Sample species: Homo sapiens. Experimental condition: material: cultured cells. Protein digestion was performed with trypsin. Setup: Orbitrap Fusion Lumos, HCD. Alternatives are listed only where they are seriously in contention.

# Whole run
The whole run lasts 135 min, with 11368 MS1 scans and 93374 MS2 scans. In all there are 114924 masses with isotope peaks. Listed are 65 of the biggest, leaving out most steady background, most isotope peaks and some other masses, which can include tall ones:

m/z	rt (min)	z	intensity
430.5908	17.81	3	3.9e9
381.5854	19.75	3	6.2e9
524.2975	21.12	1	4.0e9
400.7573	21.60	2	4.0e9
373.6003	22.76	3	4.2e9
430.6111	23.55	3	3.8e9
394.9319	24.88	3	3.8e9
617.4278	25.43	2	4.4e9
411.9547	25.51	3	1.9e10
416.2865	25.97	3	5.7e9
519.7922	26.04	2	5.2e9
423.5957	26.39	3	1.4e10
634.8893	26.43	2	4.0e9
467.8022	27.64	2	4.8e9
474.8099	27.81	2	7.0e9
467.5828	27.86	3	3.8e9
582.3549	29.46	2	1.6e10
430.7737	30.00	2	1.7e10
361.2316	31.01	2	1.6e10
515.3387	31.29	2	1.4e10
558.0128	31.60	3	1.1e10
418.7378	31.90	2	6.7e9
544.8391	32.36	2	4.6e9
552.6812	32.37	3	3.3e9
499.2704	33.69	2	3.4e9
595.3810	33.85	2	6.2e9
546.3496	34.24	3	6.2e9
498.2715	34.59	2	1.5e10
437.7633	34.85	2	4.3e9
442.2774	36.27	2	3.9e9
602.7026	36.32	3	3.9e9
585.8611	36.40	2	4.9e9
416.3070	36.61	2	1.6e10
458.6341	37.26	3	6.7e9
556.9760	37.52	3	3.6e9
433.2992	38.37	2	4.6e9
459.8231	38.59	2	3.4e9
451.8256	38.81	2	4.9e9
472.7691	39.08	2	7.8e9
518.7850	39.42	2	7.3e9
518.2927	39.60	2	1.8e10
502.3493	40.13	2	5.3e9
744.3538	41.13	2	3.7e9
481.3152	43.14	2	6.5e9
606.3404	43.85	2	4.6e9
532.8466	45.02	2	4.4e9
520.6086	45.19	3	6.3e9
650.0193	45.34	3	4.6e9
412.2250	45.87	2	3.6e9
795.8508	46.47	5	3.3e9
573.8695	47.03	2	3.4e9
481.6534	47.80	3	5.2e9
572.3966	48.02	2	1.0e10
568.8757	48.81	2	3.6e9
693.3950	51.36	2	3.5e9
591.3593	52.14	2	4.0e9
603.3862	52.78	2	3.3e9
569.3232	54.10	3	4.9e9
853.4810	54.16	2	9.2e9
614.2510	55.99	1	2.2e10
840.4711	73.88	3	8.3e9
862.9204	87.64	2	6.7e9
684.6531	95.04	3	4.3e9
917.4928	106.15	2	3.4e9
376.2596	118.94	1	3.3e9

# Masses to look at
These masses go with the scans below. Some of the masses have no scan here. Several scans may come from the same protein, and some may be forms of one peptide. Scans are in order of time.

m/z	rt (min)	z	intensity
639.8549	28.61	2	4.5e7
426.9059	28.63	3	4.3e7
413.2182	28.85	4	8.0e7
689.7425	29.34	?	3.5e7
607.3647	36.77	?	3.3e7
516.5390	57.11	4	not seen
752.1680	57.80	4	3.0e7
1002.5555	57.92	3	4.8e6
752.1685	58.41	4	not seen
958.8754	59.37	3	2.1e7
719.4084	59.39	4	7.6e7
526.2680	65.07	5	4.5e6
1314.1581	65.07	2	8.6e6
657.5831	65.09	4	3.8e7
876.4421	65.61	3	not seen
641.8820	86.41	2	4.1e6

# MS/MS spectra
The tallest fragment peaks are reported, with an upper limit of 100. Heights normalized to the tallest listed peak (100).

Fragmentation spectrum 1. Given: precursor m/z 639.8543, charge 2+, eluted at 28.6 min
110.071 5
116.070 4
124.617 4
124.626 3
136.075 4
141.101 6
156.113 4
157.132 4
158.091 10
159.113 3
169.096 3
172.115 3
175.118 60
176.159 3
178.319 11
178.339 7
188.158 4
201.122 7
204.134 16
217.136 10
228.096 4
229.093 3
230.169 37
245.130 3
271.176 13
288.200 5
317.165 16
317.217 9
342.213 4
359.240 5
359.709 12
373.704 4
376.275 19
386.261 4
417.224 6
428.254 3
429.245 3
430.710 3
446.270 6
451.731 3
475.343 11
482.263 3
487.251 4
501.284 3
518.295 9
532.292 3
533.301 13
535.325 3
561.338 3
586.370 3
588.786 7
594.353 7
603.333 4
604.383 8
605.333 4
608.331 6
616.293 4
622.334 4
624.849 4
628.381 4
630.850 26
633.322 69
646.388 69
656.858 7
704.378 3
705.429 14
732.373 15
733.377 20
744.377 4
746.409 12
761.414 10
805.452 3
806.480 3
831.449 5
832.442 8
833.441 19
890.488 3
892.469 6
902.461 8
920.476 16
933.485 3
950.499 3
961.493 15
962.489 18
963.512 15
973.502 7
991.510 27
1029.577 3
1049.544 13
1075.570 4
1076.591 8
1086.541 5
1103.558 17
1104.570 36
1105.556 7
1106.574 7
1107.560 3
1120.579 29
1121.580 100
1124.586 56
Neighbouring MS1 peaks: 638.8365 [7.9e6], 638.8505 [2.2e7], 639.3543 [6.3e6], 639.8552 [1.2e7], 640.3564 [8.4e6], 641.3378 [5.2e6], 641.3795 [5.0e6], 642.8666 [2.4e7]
Suggested sequence: C(cam)K(tmt)DISSALR (very high)
What each peak is: 158.091: y1-NH3, 175.118: y1, 230.169: tag ion, 271.176: y2-NH3, 288.200: y2, 342.213: y3-NH3, 359.240: y3, 373.704: b4(2+), 417.224: b5(2+), 428.254: y4-H2O, 429.245: y4-NH3, 446.270: y4, 451.731: b6-H2O(2+), 487.251: b7-H2O(2+), 518.295: b2, 533.301: y5, 605.333: a3, 616.293: b3-NH3, 628.381: y6-H2O, 630.850: p-H2O(2+), 633.322: b3, 646.388: y6, 744.377: y7-NH3, 746.409: b4, 761.414: y7, 833.441: b5, 902.461: b6-H2O, 920.476: b6, 963.512: a7, 973.502: b7-H2O, 991.510: b7

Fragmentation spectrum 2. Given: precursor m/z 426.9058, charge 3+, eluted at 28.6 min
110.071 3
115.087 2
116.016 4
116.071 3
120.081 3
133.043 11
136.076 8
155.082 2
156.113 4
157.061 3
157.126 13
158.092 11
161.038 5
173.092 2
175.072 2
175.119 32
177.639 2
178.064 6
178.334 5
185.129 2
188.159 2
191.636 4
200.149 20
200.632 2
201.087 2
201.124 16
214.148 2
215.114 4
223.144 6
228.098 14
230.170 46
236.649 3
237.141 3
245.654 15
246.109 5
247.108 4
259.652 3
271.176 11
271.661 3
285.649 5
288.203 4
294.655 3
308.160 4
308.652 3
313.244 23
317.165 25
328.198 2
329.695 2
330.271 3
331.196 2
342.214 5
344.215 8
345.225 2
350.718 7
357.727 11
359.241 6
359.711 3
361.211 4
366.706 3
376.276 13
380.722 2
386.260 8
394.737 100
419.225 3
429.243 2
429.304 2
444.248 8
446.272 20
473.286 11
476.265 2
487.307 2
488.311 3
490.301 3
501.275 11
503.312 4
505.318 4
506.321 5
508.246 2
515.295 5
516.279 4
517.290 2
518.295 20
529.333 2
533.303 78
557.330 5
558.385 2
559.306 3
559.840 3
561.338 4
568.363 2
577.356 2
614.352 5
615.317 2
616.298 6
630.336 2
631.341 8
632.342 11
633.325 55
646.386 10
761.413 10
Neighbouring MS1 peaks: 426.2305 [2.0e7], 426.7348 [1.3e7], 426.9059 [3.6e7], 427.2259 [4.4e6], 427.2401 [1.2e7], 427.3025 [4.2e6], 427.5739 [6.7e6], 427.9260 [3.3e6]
The same neutral mass as scan 1, at another charge and at about the same time. Shared peaks include that scan's b3, y1, y2, y3, y4, y5, y6 and y7.
Suggested sequence: C(cam)K(tmt)DISSALR (very high)
What each peak is: 133.043: a1, 157.061: int(SS-H2O), 158.092: y1-NH3, 175.072: int(SS), 175.119: y1, 185.129: int(AL), 201.124: int(IS), 228.098: int(SSA-H2O), 230.170: tag ion, 246.109: int(SSA), 259.652: b2(2+), 271.176: y2-NH3, 288.203: y2, 308.160: b3-H2O(2+), 308.652: b3-NH3(2+), 317.165: b3(2+), 342.214: y3-NH3, 359.241: y3, 429.243: y4-NH3, 446.272: y4, 490.301: a2, 501.275: b2-NH3, 515.295: y5-H2O, 516.279: y5-NH3, 518.295: b2, 533.303: y5, 559.840: y8(2+), 615.317: b3-H2O, 616.298: b3-NH3, 633.325: b3, 646.386: y6, 761.413: y7

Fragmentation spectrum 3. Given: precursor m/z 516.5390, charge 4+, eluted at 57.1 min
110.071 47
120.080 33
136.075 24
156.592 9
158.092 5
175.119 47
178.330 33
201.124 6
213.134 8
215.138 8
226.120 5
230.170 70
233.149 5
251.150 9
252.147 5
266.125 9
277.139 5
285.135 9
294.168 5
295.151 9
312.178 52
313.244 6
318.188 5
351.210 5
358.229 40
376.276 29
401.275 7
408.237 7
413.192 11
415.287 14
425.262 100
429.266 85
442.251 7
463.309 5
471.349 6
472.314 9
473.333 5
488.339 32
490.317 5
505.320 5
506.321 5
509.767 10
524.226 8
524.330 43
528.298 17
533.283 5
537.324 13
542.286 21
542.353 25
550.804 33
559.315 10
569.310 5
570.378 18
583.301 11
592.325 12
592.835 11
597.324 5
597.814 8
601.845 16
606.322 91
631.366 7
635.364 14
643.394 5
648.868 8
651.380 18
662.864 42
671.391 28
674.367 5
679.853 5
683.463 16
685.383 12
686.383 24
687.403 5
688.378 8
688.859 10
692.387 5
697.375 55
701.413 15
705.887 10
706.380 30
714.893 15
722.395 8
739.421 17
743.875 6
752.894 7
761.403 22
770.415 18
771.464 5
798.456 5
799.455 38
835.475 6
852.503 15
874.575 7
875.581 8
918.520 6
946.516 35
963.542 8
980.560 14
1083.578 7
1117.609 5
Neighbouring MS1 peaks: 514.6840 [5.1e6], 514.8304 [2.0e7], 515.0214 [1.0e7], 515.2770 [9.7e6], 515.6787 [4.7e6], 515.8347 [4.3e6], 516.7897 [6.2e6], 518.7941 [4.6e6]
Suggested sequence: (tmt)-QALEQFHQLSQVLHR (very high)
What each peak is: 110.071: imm(H), 120.080: imm(F), 156.592: y2(2+), 158.092: y1-NH3, 175.119: y1, 201.124: int(LS), 213.134: y3(2+), 230.170: tag ion, 251.150: int(LH), 266.125: int(HQ), 285.135: int(FH), 294.168: y2-H2O, 295.151: y2-NH3, 312.178: y2, 318.188: y5-NH3(2+), 358.229: b1, 401.275: a2, 408.237: y3-NH3, 413.192: int(QFH), 425.262: y3, 429.266: b2, 506.321: y4-H2O, 524.330: y4, 533.283: b7-H2O(2+), 542.353: b3, 550.804: y9-NH3(2+), 559.315: y9(2+), 569.310: y14(3+), 597.814: b8-NH3(2+), 606.322: b8(2+), 635.364: y5-NH3, 643.394: a4, 662.864: b9(2+), 671.391: b4, 688.378: p(3+), 697.375: b10-H2O(2+), 706.380: b10(2+), 722.395: y6-NH3, 739.421: y6, 761.403: y12(2+), 770.415: b11(2+), 799.455: b5, 835.475: y7-NH3, 852.503: y7, 918.520: a6, 946.516: b6, 963.542: y8-NH3, 980.560: y8, 1083.578: b7

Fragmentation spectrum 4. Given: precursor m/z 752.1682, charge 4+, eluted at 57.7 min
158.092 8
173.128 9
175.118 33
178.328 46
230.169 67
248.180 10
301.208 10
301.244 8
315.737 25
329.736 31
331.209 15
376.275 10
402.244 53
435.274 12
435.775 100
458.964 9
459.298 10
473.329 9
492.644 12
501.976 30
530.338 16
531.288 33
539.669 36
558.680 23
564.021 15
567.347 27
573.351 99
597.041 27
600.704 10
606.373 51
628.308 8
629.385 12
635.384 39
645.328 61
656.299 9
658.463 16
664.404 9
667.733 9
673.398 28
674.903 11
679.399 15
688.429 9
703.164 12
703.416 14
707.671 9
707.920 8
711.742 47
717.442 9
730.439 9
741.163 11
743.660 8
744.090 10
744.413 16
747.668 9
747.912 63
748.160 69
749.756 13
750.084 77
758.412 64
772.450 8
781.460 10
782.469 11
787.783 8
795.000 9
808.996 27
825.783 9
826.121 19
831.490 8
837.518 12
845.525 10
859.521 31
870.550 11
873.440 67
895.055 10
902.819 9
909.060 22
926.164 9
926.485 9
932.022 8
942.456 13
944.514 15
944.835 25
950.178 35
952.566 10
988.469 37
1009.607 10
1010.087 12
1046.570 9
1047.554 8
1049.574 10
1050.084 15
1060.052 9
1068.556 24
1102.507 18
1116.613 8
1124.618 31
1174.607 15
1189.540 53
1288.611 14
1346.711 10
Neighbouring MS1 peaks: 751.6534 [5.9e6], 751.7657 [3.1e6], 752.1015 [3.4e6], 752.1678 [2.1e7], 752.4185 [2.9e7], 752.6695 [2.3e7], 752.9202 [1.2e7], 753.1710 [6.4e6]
Suggested sequence: (tmt)-AK(tmt)PDFK(tmt)ELTVSNN(deam)DINEAGVR (high) or (tmt)-AK(tmt)PDFK(tmt)ELTVSN(deam)NDINEAGVR (very low)
What each peak is (best match): 158.092: y1-NH3, 175.118: y1, 230.169: tag ion, 301.208: b1, 329.736: b2(2+), 331.209: y3, 402.244: y4, 435.775: b4(2+), 458.964: b6(3+), 459.298: b6(3+) 13C, 501.976: b7(3+), 531.288: y5, 539.669: b8(3+), 573.351: b9(3+), 606.373: b10(3+), 628.308: y6-NH3, 635.384: b11(3+), 645.328: y6, 658.463: b2, 673.398: b12(3+), 711.742: b13(3+), 747.668: p-H2O(4+), 747.912: p-NH3(4+), 748.160: p-NH3(4+) 13C, 750.084: b14(3+), 758.412: y7, 787.783: b15(3+), 808.996: b8(2+), 825.783: b16(3+), 826.121: b16(3+) 13C, 859.521: b9(2+), 870.550: b4, 873.440: y8, 909.060: b10(2+), 944.514: b20(3+), 952.566: b11(2+), 988.469: y9, 1009.607: b12(2+), 1060.052: y17-NH3(2+), 1068.556: y17(2+), 1102.507: y10, 1124.618: b14(2+), 1174.607: y19(2+), 1189.540: y11, 1288.611: y12

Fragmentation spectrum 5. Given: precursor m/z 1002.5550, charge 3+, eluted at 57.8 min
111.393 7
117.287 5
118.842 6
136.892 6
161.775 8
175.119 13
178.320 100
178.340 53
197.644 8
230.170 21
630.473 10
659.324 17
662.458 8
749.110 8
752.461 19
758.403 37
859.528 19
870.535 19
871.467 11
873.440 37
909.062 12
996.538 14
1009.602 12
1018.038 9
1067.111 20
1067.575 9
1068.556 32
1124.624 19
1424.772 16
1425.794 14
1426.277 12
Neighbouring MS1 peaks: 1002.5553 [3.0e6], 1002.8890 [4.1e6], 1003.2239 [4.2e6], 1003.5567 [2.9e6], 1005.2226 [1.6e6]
Same neutral mass as scan 4, in a different charge state and at about the same time. The peaks in common include scan 4's b9(2+), b10(2+), b12(2+), b14(2+), y1, y7, y8 and y17(2+).
Suggested sequence: (tmt)-AK(tmt)PDFK(tmt)ELTVSNN(deam)DINEAGVR (high)
What each peak is: 175.119: y1, 230.170: tag ion, 630.473: a2, 752.461: b7(2+), 758.403: y7, 859.528: b9(2+), 870.535: b4, 873.440: y8, 909.062: b10(2+), 996.538: p-H2O(3+), 1009.602: b12(2+), 1067.111: b13(2+), 1068.556: y17(2+), 1124.624: b14(2+)

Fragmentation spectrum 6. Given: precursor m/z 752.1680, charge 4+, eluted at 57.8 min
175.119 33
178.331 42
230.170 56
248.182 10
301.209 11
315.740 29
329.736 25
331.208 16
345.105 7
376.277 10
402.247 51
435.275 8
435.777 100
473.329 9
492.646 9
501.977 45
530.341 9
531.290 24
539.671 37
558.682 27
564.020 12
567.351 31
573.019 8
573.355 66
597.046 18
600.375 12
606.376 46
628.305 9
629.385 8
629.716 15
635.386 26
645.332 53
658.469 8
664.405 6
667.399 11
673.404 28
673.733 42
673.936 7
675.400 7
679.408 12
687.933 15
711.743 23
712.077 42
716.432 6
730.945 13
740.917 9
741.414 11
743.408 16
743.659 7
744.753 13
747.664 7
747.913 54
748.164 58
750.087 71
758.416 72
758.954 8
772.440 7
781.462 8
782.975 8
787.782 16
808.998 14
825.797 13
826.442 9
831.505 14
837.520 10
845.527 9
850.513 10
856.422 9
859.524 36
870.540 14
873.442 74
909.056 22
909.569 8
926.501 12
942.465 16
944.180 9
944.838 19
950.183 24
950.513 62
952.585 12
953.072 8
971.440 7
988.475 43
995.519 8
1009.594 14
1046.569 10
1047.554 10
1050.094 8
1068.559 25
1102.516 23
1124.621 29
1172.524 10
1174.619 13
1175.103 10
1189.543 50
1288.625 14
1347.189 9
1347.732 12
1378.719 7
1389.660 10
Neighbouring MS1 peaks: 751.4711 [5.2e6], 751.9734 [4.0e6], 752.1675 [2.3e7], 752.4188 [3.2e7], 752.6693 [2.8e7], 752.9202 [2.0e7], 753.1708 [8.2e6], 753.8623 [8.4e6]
The same neutral mass as scan 5, at another charge and at about the same time. The peaks in common include that scan's b9(2+), b10(2+), b12(2+), b14(2+), y1, y7, y8 and y17(2+).
Suggested sequence: (tmt)-AK(tmt)PDFK(tmt)ELTVSNN(deam)DINEAGVR (very high)
What each peak is: 175.119: y1, 230.170: tag ion, 301.209: b1, 329.736: b2(2+), 331.208: y3, 345.105: int(NN(deam)D), 402.247: y4, 435.777: b4(2+), 501.977: b7(3+), 531.290: y5, 539.671: b8(3+), 573.355: b9(3+), 606.376: b10(3+), 628.305: y6-NH3, 635.386: b11(3+), 645.332: y6, 658.469: b2, 673.404: b12(3+), 673.733: b12(3+) 13C, 687.933: b6(2+), 711.743: b13(3+), 712.077: b13(3+) 13C, 747.664: p-H2O(4+), 747.913: p-NH3(4+), 748.164: p-NH3(4+) 13C, 750.087: b14(3+), 758.416: y7, 787.782: b15(3+), 808.998: b8(2+), 825.797: b16(3+), 850.513: b9-H2O(2+), 856.422: y8-NH3, 859.524: b9(2+), 870.540: b4, 873.442: y8, 909.056: b10(2+), 952.585: b11(2+), 971.440: y9-NH3, 988.475: y9, 1009.594: b12(2+), 1068.559: y17(2+), 1102.516: y10, 1124.621: b14(2+), 1172.524: y11-NH3, 1174.619: y19(2+), 1189.543: y11, 1288.625: y12, 1389.660: y13

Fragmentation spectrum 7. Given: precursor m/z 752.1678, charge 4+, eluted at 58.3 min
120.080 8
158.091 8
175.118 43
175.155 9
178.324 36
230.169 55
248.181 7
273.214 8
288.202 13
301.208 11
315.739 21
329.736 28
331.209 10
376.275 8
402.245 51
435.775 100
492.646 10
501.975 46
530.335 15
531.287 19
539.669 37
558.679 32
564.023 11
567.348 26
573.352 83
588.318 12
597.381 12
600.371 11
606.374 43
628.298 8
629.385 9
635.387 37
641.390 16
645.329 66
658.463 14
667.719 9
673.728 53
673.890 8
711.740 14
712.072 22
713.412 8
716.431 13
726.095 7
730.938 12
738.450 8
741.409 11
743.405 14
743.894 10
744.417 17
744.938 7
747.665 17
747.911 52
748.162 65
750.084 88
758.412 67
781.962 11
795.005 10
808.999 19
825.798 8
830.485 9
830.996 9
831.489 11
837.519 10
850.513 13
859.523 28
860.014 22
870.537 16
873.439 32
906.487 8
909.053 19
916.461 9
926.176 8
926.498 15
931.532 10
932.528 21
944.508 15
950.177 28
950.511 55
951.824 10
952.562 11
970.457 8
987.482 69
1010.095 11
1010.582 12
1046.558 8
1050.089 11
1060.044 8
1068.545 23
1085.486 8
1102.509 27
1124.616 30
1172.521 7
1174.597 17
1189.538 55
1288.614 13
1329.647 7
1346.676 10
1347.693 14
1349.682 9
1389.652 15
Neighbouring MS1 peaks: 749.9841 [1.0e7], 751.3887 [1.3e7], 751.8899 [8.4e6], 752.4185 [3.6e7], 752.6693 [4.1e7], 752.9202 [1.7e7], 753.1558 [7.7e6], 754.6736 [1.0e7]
The same precursor as scan 6 and at about the same time. A modification may sit on another residue here, which would move the fragments between the two sites. The peaks in common include that scan's y6, y7, y8, y10, y11, y12, y13 and y19(2+).
Suggested sequence: (tmt)-AK(tmt)PDFK(tmt)ELTVSN(deam)NDINEAGVR (very high)
What each peak is: 120.080: imm(F), 158.091: y1-NH3, 175.118: y1, 230.169: tag ion, 273.214: a1, 301.208: b1, 329.736: b2(2+), 331.209: y3, 402.245: y4, 435.775: b4(2+), 501.975: b7(3+), 531.287: y5, 539.669: b8(3+), 573.352: b9(3+), 606.374: b10(3+), 628.298: y6-NH3, 635.387: b11(3+), 645.329: y6, 658.463: b2, 673.728: b12(3+), 711.740: b13(3+), 712.072: b13(3+) 13C, 747.665: p-H2O(4+), 747.911: p-NH3(4+), 748.162: p-NH3(4+) 13C, 750.084: b14(3+), 758.412: y7, 808.999: b8(2+), 825.798: b16(3+), 850.513: b9-H2O(2+), 859.523: b9(2+), 870.537: b4, 873.439: y8, 909.053: b10(2+), 944.508: b20(3+), 970.457: y9-NH3, 987.482: y9, 1010.095: b12(2+), 1060.044: y17-NH3(2+), 1085.486: y10-NH3, 1102.509: y10, 1124.616: b14(2+), 1172.521: y11-NH3, 1174.597: y19(2+), 1189.538: y11, 1288.614: y12, 1389.652: y13

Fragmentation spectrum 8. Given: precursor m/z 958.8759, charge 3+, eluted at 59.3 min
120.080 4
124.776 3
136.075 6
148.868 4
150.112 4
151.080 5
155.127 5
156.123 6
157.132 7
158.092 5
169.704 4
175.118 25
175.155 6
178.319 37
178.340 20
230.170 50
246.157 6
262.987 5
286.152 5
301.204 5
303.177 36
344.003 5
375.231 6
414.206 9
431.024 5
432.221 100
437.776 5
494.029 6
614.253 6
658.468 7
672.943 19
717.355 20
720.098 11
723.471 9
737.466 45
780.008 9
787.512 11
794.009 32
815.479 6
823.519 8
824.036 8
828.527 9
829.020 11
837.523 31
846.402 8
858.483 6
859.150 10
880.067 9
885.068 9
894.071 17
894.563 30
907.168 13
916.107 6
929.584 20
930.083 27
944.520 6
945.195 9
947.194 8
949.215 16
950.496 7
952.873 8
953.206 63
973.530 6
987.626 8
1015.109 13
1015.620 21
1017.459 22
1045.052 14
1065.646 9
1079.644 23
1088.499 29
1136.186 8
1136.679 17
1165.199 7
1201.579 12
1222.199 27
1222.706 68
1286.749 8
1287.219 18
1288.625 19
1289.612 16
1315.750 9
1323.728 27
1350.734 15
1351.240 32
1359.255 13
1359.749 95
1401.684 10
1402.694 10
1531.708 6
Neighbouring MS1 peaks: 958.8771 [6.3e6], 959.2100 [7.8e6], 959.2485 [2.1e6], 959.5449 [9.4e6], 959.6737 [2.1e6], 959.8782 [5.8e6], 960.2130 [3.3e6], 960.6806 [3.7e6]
Suggested sequence: (tmt)-AK(tmt)ESLK(tmt)ELSLAGNELGDEGAR (very high)
What each peak is: 158.092: y1-NH3, 175.118: y1, 230.170: tag ion, 246.157: y2, 286.152: y3-NH3, 301.204: b1, 303.177: y3, 414.206: y4-H2O, 432.221: y4, 437.776: b4(2+), 658.468: b2, 672.943: b6(2+), 717.355: y7, 737.466: b7(2+), 787.512: b3, 794.009: b8(2+), 828.527: b9-H2O(2+), 829.020: b9-NH3(2+), 837.523: b9(2+), 846.402: y8, 885.068: b10-H2O(2+), 894.071: b10(2+), 929.584: b11(2+), 930.083: b11(2+) 13C, 944.520: y16(2+), 952.873: p-H2O(3+), 953.206: p-NH3(3+), 987.626: b5, 1015.109: b13(2+), 1017.459: y10, 1079.644: b14(2+), 1088.499: y11, 1136.186: b15(2+), 1136.679: b15(2+) 13C, 1201.579: y12, 1222.199: b17(2+), 1222.706: b17(2+) 13C, 1286.749: b18(2+), 1288.625: y13, 1350.734: b20(2+), 1351.240: b20(2+) 13C, 1401.684: y14, 1402.694: y14 13C

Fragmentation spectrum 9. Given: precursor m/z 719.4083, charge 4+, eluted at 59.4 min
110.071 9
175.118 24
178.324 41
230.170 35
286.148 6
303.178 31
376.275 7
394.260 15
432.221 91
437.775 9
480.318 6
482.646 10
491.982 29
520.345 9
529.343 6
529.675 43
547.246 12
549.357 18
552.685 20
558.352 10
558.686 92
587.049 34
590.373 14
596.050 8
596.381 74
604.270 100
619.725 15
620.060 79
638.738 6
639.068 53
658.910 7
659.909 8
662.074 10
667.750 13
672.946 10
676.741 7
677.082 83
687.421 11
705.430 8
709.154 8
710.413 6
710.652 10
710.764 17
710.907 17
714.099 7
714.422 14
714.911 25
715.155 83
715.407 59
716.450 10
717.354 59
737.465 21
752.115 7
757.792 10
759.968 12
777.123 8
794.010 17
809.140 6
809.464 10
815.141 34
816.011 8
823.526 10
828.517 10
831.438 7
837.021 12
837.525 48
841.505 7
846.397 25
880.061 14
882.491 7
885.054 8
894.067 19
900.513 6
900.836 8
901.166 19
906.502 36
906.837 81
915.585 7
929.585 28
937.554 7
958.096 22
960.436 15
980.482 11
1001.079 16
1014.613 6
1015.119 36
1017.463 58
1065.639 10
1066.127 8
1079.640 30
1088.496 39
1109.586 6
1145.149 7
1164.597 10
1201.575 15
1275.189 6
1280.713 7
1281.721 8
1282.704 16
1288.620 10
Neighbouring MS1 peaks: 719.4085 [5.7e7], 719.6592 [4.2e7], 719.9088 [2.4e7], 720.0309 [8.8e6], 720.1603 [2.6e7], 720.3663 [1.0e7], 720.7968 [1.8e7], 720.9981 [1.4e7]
The same neutral mass as scan 8, at another charge and at about the same time. The peaks in common include scan 8's y3, y4, y7, y8, y10, y11, y12 and y13.
Suggested sequence: (tmt)-AK(tmt)ESLK(tmt)ELSLAGNELGDEGAR (very high)
What each peak is: 175.118: y1, 230.170: tag ion, 286.148: y3-NH3, 303.178: y3, 394.260: b3(2+), 432.221: y4, 437.775: b4(2+), 491.982: b7(3+), 529.675: b8(3+), 547.246: y5, 558.686: b9(3+), 596.381: b10(3+), 604.270: y6, 620.060: b11(3+), 639.068: b12(3+), 672.946: b6(2+), 677.082: b13(3+), 687.421: int(K(tmt)ESL), 714.911: p-H2O(4+), 715.155: p-NH3(4+), 715.407: p-NH3(4+) 13C, 717.354: y7, 737.465: b7(2+), 757.792: b15(3+), 794.010: b8(2+), 815.141: b17(3+), 828.517: b9-H2O(2+), 837.525: b9(2+), 846.397: y8, 885.054: b10-H2O(2+), 894.067: b10(2+), 900.836: b20(3+), 901.166: b20(3+) 13C, 929.585: b11(2+), 958.096: b12(2+), 960.436: y9, 1015.119: b13(2+), 1017.463: y10, 1079.640: b14(2+), 1088.496: y11, 1201.575: y12, 1288.620: y13

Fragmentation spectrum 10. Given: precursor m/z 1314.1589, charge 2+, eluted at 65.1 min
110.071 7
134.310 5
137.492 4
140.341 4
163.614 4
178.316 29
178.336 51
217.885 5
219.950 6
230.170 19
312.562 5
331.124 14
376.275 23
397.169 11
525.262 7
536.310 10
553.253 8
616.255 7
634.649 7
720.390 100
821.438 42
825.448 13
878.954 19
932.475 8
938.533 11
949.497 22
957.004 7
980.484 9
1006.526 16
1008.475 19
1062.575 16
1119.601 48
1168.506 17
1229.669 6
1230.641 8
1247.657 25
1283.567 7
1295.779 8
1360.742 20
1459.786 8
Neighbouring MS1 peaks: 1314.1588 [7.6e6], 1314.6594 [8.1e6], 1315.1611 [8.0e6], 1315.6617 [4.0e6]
Suggested sequence: SNELGDVGVHC(cam)VLQGLQTPSC(cam)K(tmt) (very high)
What each peak is: 110.071: imm(H), 230.170: tag ion, 331.124: b3, 376.275: y1, 536.310: y2, 616.255: b6, 720.390: y4, 821.438: y5, 878.954: y13(2+), 932.475: y6-NH3, 949.497: y6, 957.004: y15(2+), 980.484: a10, 1006.526: y16(2+), 1008.475: b10, 1062.575: y7, 1119.601: y8, 1168.506: b11, 1230.641: y9-NH3, 1247.657: y9, 1360.742: y10

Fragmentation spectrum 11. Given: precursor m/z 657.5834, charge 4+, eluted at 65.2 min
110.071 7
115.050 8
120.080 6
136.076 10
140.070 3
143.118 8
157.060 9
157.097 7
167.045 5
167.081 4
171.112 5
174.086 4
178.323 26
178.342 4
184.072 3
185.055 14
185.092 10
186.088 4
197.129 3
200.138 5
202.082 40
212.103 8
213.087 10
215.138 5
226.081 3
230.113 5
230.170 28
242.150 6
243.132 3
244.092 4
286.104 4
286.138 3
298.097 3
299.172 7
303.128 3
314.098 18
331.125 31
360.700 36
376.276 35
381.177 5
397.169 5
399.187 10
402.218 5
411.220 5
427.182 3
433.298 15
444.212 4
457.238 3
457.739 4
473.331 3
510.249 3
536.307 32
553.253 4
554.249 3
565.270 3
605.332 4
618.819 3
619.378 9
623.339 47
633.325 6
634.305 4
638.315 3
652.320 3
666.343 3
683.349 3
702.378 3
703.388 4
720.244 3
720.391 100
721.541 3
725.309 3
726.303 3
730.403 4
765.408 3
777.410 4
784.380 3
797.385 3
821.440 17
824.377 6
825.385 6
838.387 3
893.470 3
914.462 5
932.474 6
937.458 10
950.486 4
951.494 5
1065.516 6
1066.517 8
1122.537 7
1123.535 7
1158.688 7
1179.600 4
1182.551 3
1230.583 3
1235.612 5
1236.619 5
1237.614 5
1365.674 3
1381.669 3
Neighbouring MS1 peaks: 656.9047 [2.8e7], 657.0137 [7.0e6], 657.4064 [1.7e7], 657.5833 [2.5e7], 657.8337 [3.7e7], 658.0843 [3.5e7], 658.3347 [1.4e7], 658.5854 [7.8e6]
The same neutral mass as scan 10, in a different charge state and at about the same time. Shared peaks include scan 10's b3, y1, y2, y4 and y5.
Suggested sequence: SNELGDVGVHC(cam)VLQGLQTPSC(cam)K(tmt) (high)
What each peak is: 110.071: imm(H), 143.118: int(LG-CO), 157.097: int(VG), 167.081: int(PS-H2O), 171.112: int(LG), 174.086: a2, 184.072: b2-H2O, 185.055: b2-NH3, 185.092: int(PS), 186.088: int(QG), 202.082: b2, 212.103: int(QT-H2O), 215.138: int(EL-CO), 226.081: int(NE-H2O), 230.113: int(QT), 230.170: tag ion, 242.150: int(LQ), 243.132: int(EL), 244.092: int(NE), 286.138: int(LGD), 298.097: int(HC(cam)), 299.172: int(LQG), 303.128: a3, 314.098: b3-NH3, 331.125: b3, 360.700: y4(2+), 376.276: y1, 402.218: y5-H2O(2+), 411.220: y5(2+), 427.182: b4-NH3, 444.212: b4, 510.249: int(HC(cam)VL), 536.307: y2, 605.332: y3-H2O, 623.339: y3, 702.378: y4-H2O, 720.391: y4, 821.440: y5, 932.474: y6-NH3

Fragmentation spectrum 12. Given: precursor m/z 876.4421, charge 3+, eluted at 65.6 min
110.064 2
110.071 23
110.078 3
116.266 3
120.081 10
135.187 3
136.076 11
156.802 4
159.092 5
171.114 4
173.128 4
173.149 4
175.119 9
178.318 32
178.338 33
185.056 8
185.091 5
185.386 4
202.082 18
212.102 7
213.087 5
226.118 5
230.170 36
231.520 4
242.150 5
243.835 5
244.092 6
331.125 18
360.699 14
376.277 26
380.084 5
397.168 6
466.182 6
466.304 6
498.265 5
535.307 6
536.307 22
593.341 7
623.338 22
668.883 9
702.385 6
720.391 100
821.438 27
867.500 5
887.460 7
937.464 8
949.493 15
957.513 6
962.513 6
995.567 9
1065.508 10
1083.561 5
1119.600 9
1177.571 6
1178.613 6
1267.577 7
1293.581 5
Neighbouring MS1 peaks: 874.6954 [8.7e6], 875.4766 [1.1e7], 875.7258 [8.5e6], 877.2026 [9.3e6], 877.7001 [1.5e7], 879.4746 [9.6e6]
The same neutral mass as scan 11, in a different charge state and at about the same time. Shared peaks include scan 11's b2, b3, y1, y2, y3, y4, y4(2+) and y5.
Suggested sequence: SNELGDVGVHC(cam)VLQGLQTPSC(cam)K(tmt) (high)
What each peak is: 110.071: imm(H), 171.114: int(LG), 185.056: b2-NH3, 185.091: int(PS), 202.082: b2, 230.170: tag ion, 242.150: int(LQ), 244.092: int(NE), 331.125: b3, 360.699: y4(2+), 376.277: y1, 397.168: int(VHC(cam)), 536.307: y2, 623.338: y3, 702.385: y4-H2O, 720.391: y4, 821.438: y5, 949.493: y6, 1083.561: y18-H2O(2+), 1119.600: y8, 1267.577: b12

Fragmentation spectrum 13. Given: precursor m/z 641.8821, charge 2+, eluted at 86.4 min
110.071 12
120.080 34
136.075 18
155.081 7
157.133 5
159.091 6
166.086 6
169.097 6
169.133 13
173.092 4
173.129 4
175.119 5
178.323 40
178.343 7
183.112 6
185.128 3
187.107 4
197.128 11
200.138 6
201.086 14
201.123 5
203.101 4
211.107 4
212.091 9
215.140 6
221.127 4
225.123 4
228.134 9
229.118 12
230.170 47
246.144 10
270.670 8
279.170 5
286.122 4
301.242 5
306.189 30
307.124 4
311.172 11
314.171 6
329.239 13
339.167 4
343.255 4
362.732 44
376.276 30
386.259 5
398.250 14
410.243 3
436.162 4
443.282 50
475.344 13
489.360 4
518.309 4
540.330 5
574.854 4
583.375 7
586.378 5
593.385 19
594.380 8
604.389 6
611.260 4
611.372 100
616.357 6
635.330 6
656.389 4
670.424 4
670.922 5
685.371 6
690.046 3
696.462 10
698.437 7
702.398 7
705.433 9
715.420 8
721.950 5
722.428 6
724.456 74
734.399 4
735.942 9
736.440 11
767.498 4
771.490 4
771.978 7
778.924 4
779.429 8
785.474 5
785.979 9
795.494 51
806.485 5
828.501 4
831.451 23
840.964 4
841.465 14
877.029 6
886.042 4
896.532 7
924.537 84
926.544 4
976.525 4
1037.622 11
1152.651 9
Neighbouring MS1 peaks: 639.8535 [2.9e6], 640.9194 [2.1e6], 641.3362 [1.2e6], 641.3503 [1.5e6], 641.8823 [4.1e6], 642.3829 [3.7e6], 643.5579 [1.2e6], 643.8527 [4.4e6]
Suggested sequence: (tmt)-VNPALAELNL (very high)
What each peak is: 228.134: y2-H2O, 229.118: y2-NH3, 230.170: tag ion, 246.144: y2, 301.242: a1, 314.171: int(LAE), 329.239: b1, 443.282: b2, 540.330: b3, 583.375: a4, 611.372: b4, 696.462: a5, 724.456: b5, 767.498: a6, 795.494: b6, 924.537: b7, 1037.622: b8

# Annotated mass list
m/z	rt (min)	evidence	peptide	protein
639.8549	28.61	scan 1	C(cam)K(tmt)DISSALR	RNH1
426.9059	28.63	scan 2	C(cam)K(tmt)DISSALR	RNH1
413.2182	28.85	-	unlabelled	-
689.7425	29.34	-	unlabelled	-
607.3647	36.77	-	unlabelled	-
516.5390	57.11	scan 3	(tmt)-QALEQFHQLSQVLHR	ANAPC2
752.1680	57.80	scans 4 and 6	(tmt)-AK(tmt)PDFK(tmt)ELTVSNN(deam)DINEAGVR	RNH1
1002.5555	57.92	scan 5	(tmt)-AK(tmt)PDFK(tmt)ELTVSNN(deam)DINEAGVR	RNH1
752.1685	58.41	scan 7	(tmt)-AK(tmt)PDFK(tmt)ELTVSN(deam)NDINEAGVR	RNH1
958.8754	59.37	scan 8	(tmt)-AK(tmt)ESLK(tmt)ELSLAGNELGDEGAR	RNH1
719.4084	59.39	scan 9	(tmt)-AK(tmt)ESLK(tmt)ELSLAGNELGDEGAR	RNH1
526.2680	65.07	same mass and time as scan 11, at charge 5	SNELGDVGVHC(cam)VLQGLQTPSC(cam)K(tmt)	RNH1
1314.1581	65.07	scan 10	SNELGDVGVHC(cam)VLQGLQTPSC(cam)K(tmt)	RNH1
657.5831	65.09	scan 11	SNELGDVGVHC(cam)VLQGLQTPSC(cam)K(tmt)	RNH1
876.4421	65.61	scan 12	SNELGDVGVHC(cam)VLQGLQTPSC(cam)K(tmt)	RNH1
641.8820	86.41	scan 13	(tmt)-VNPALAELNL	RNH1

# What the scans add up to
- Scans 1, 2, 4, 5, 6, 7, 8, 9, 10, 11, 12 and 13: 5 peptides of Ribonuclease inhibitor (RNH1, P13489). These scans cover residues 45-63, 65-86, 168-188 and 282-302 of its 461 residues.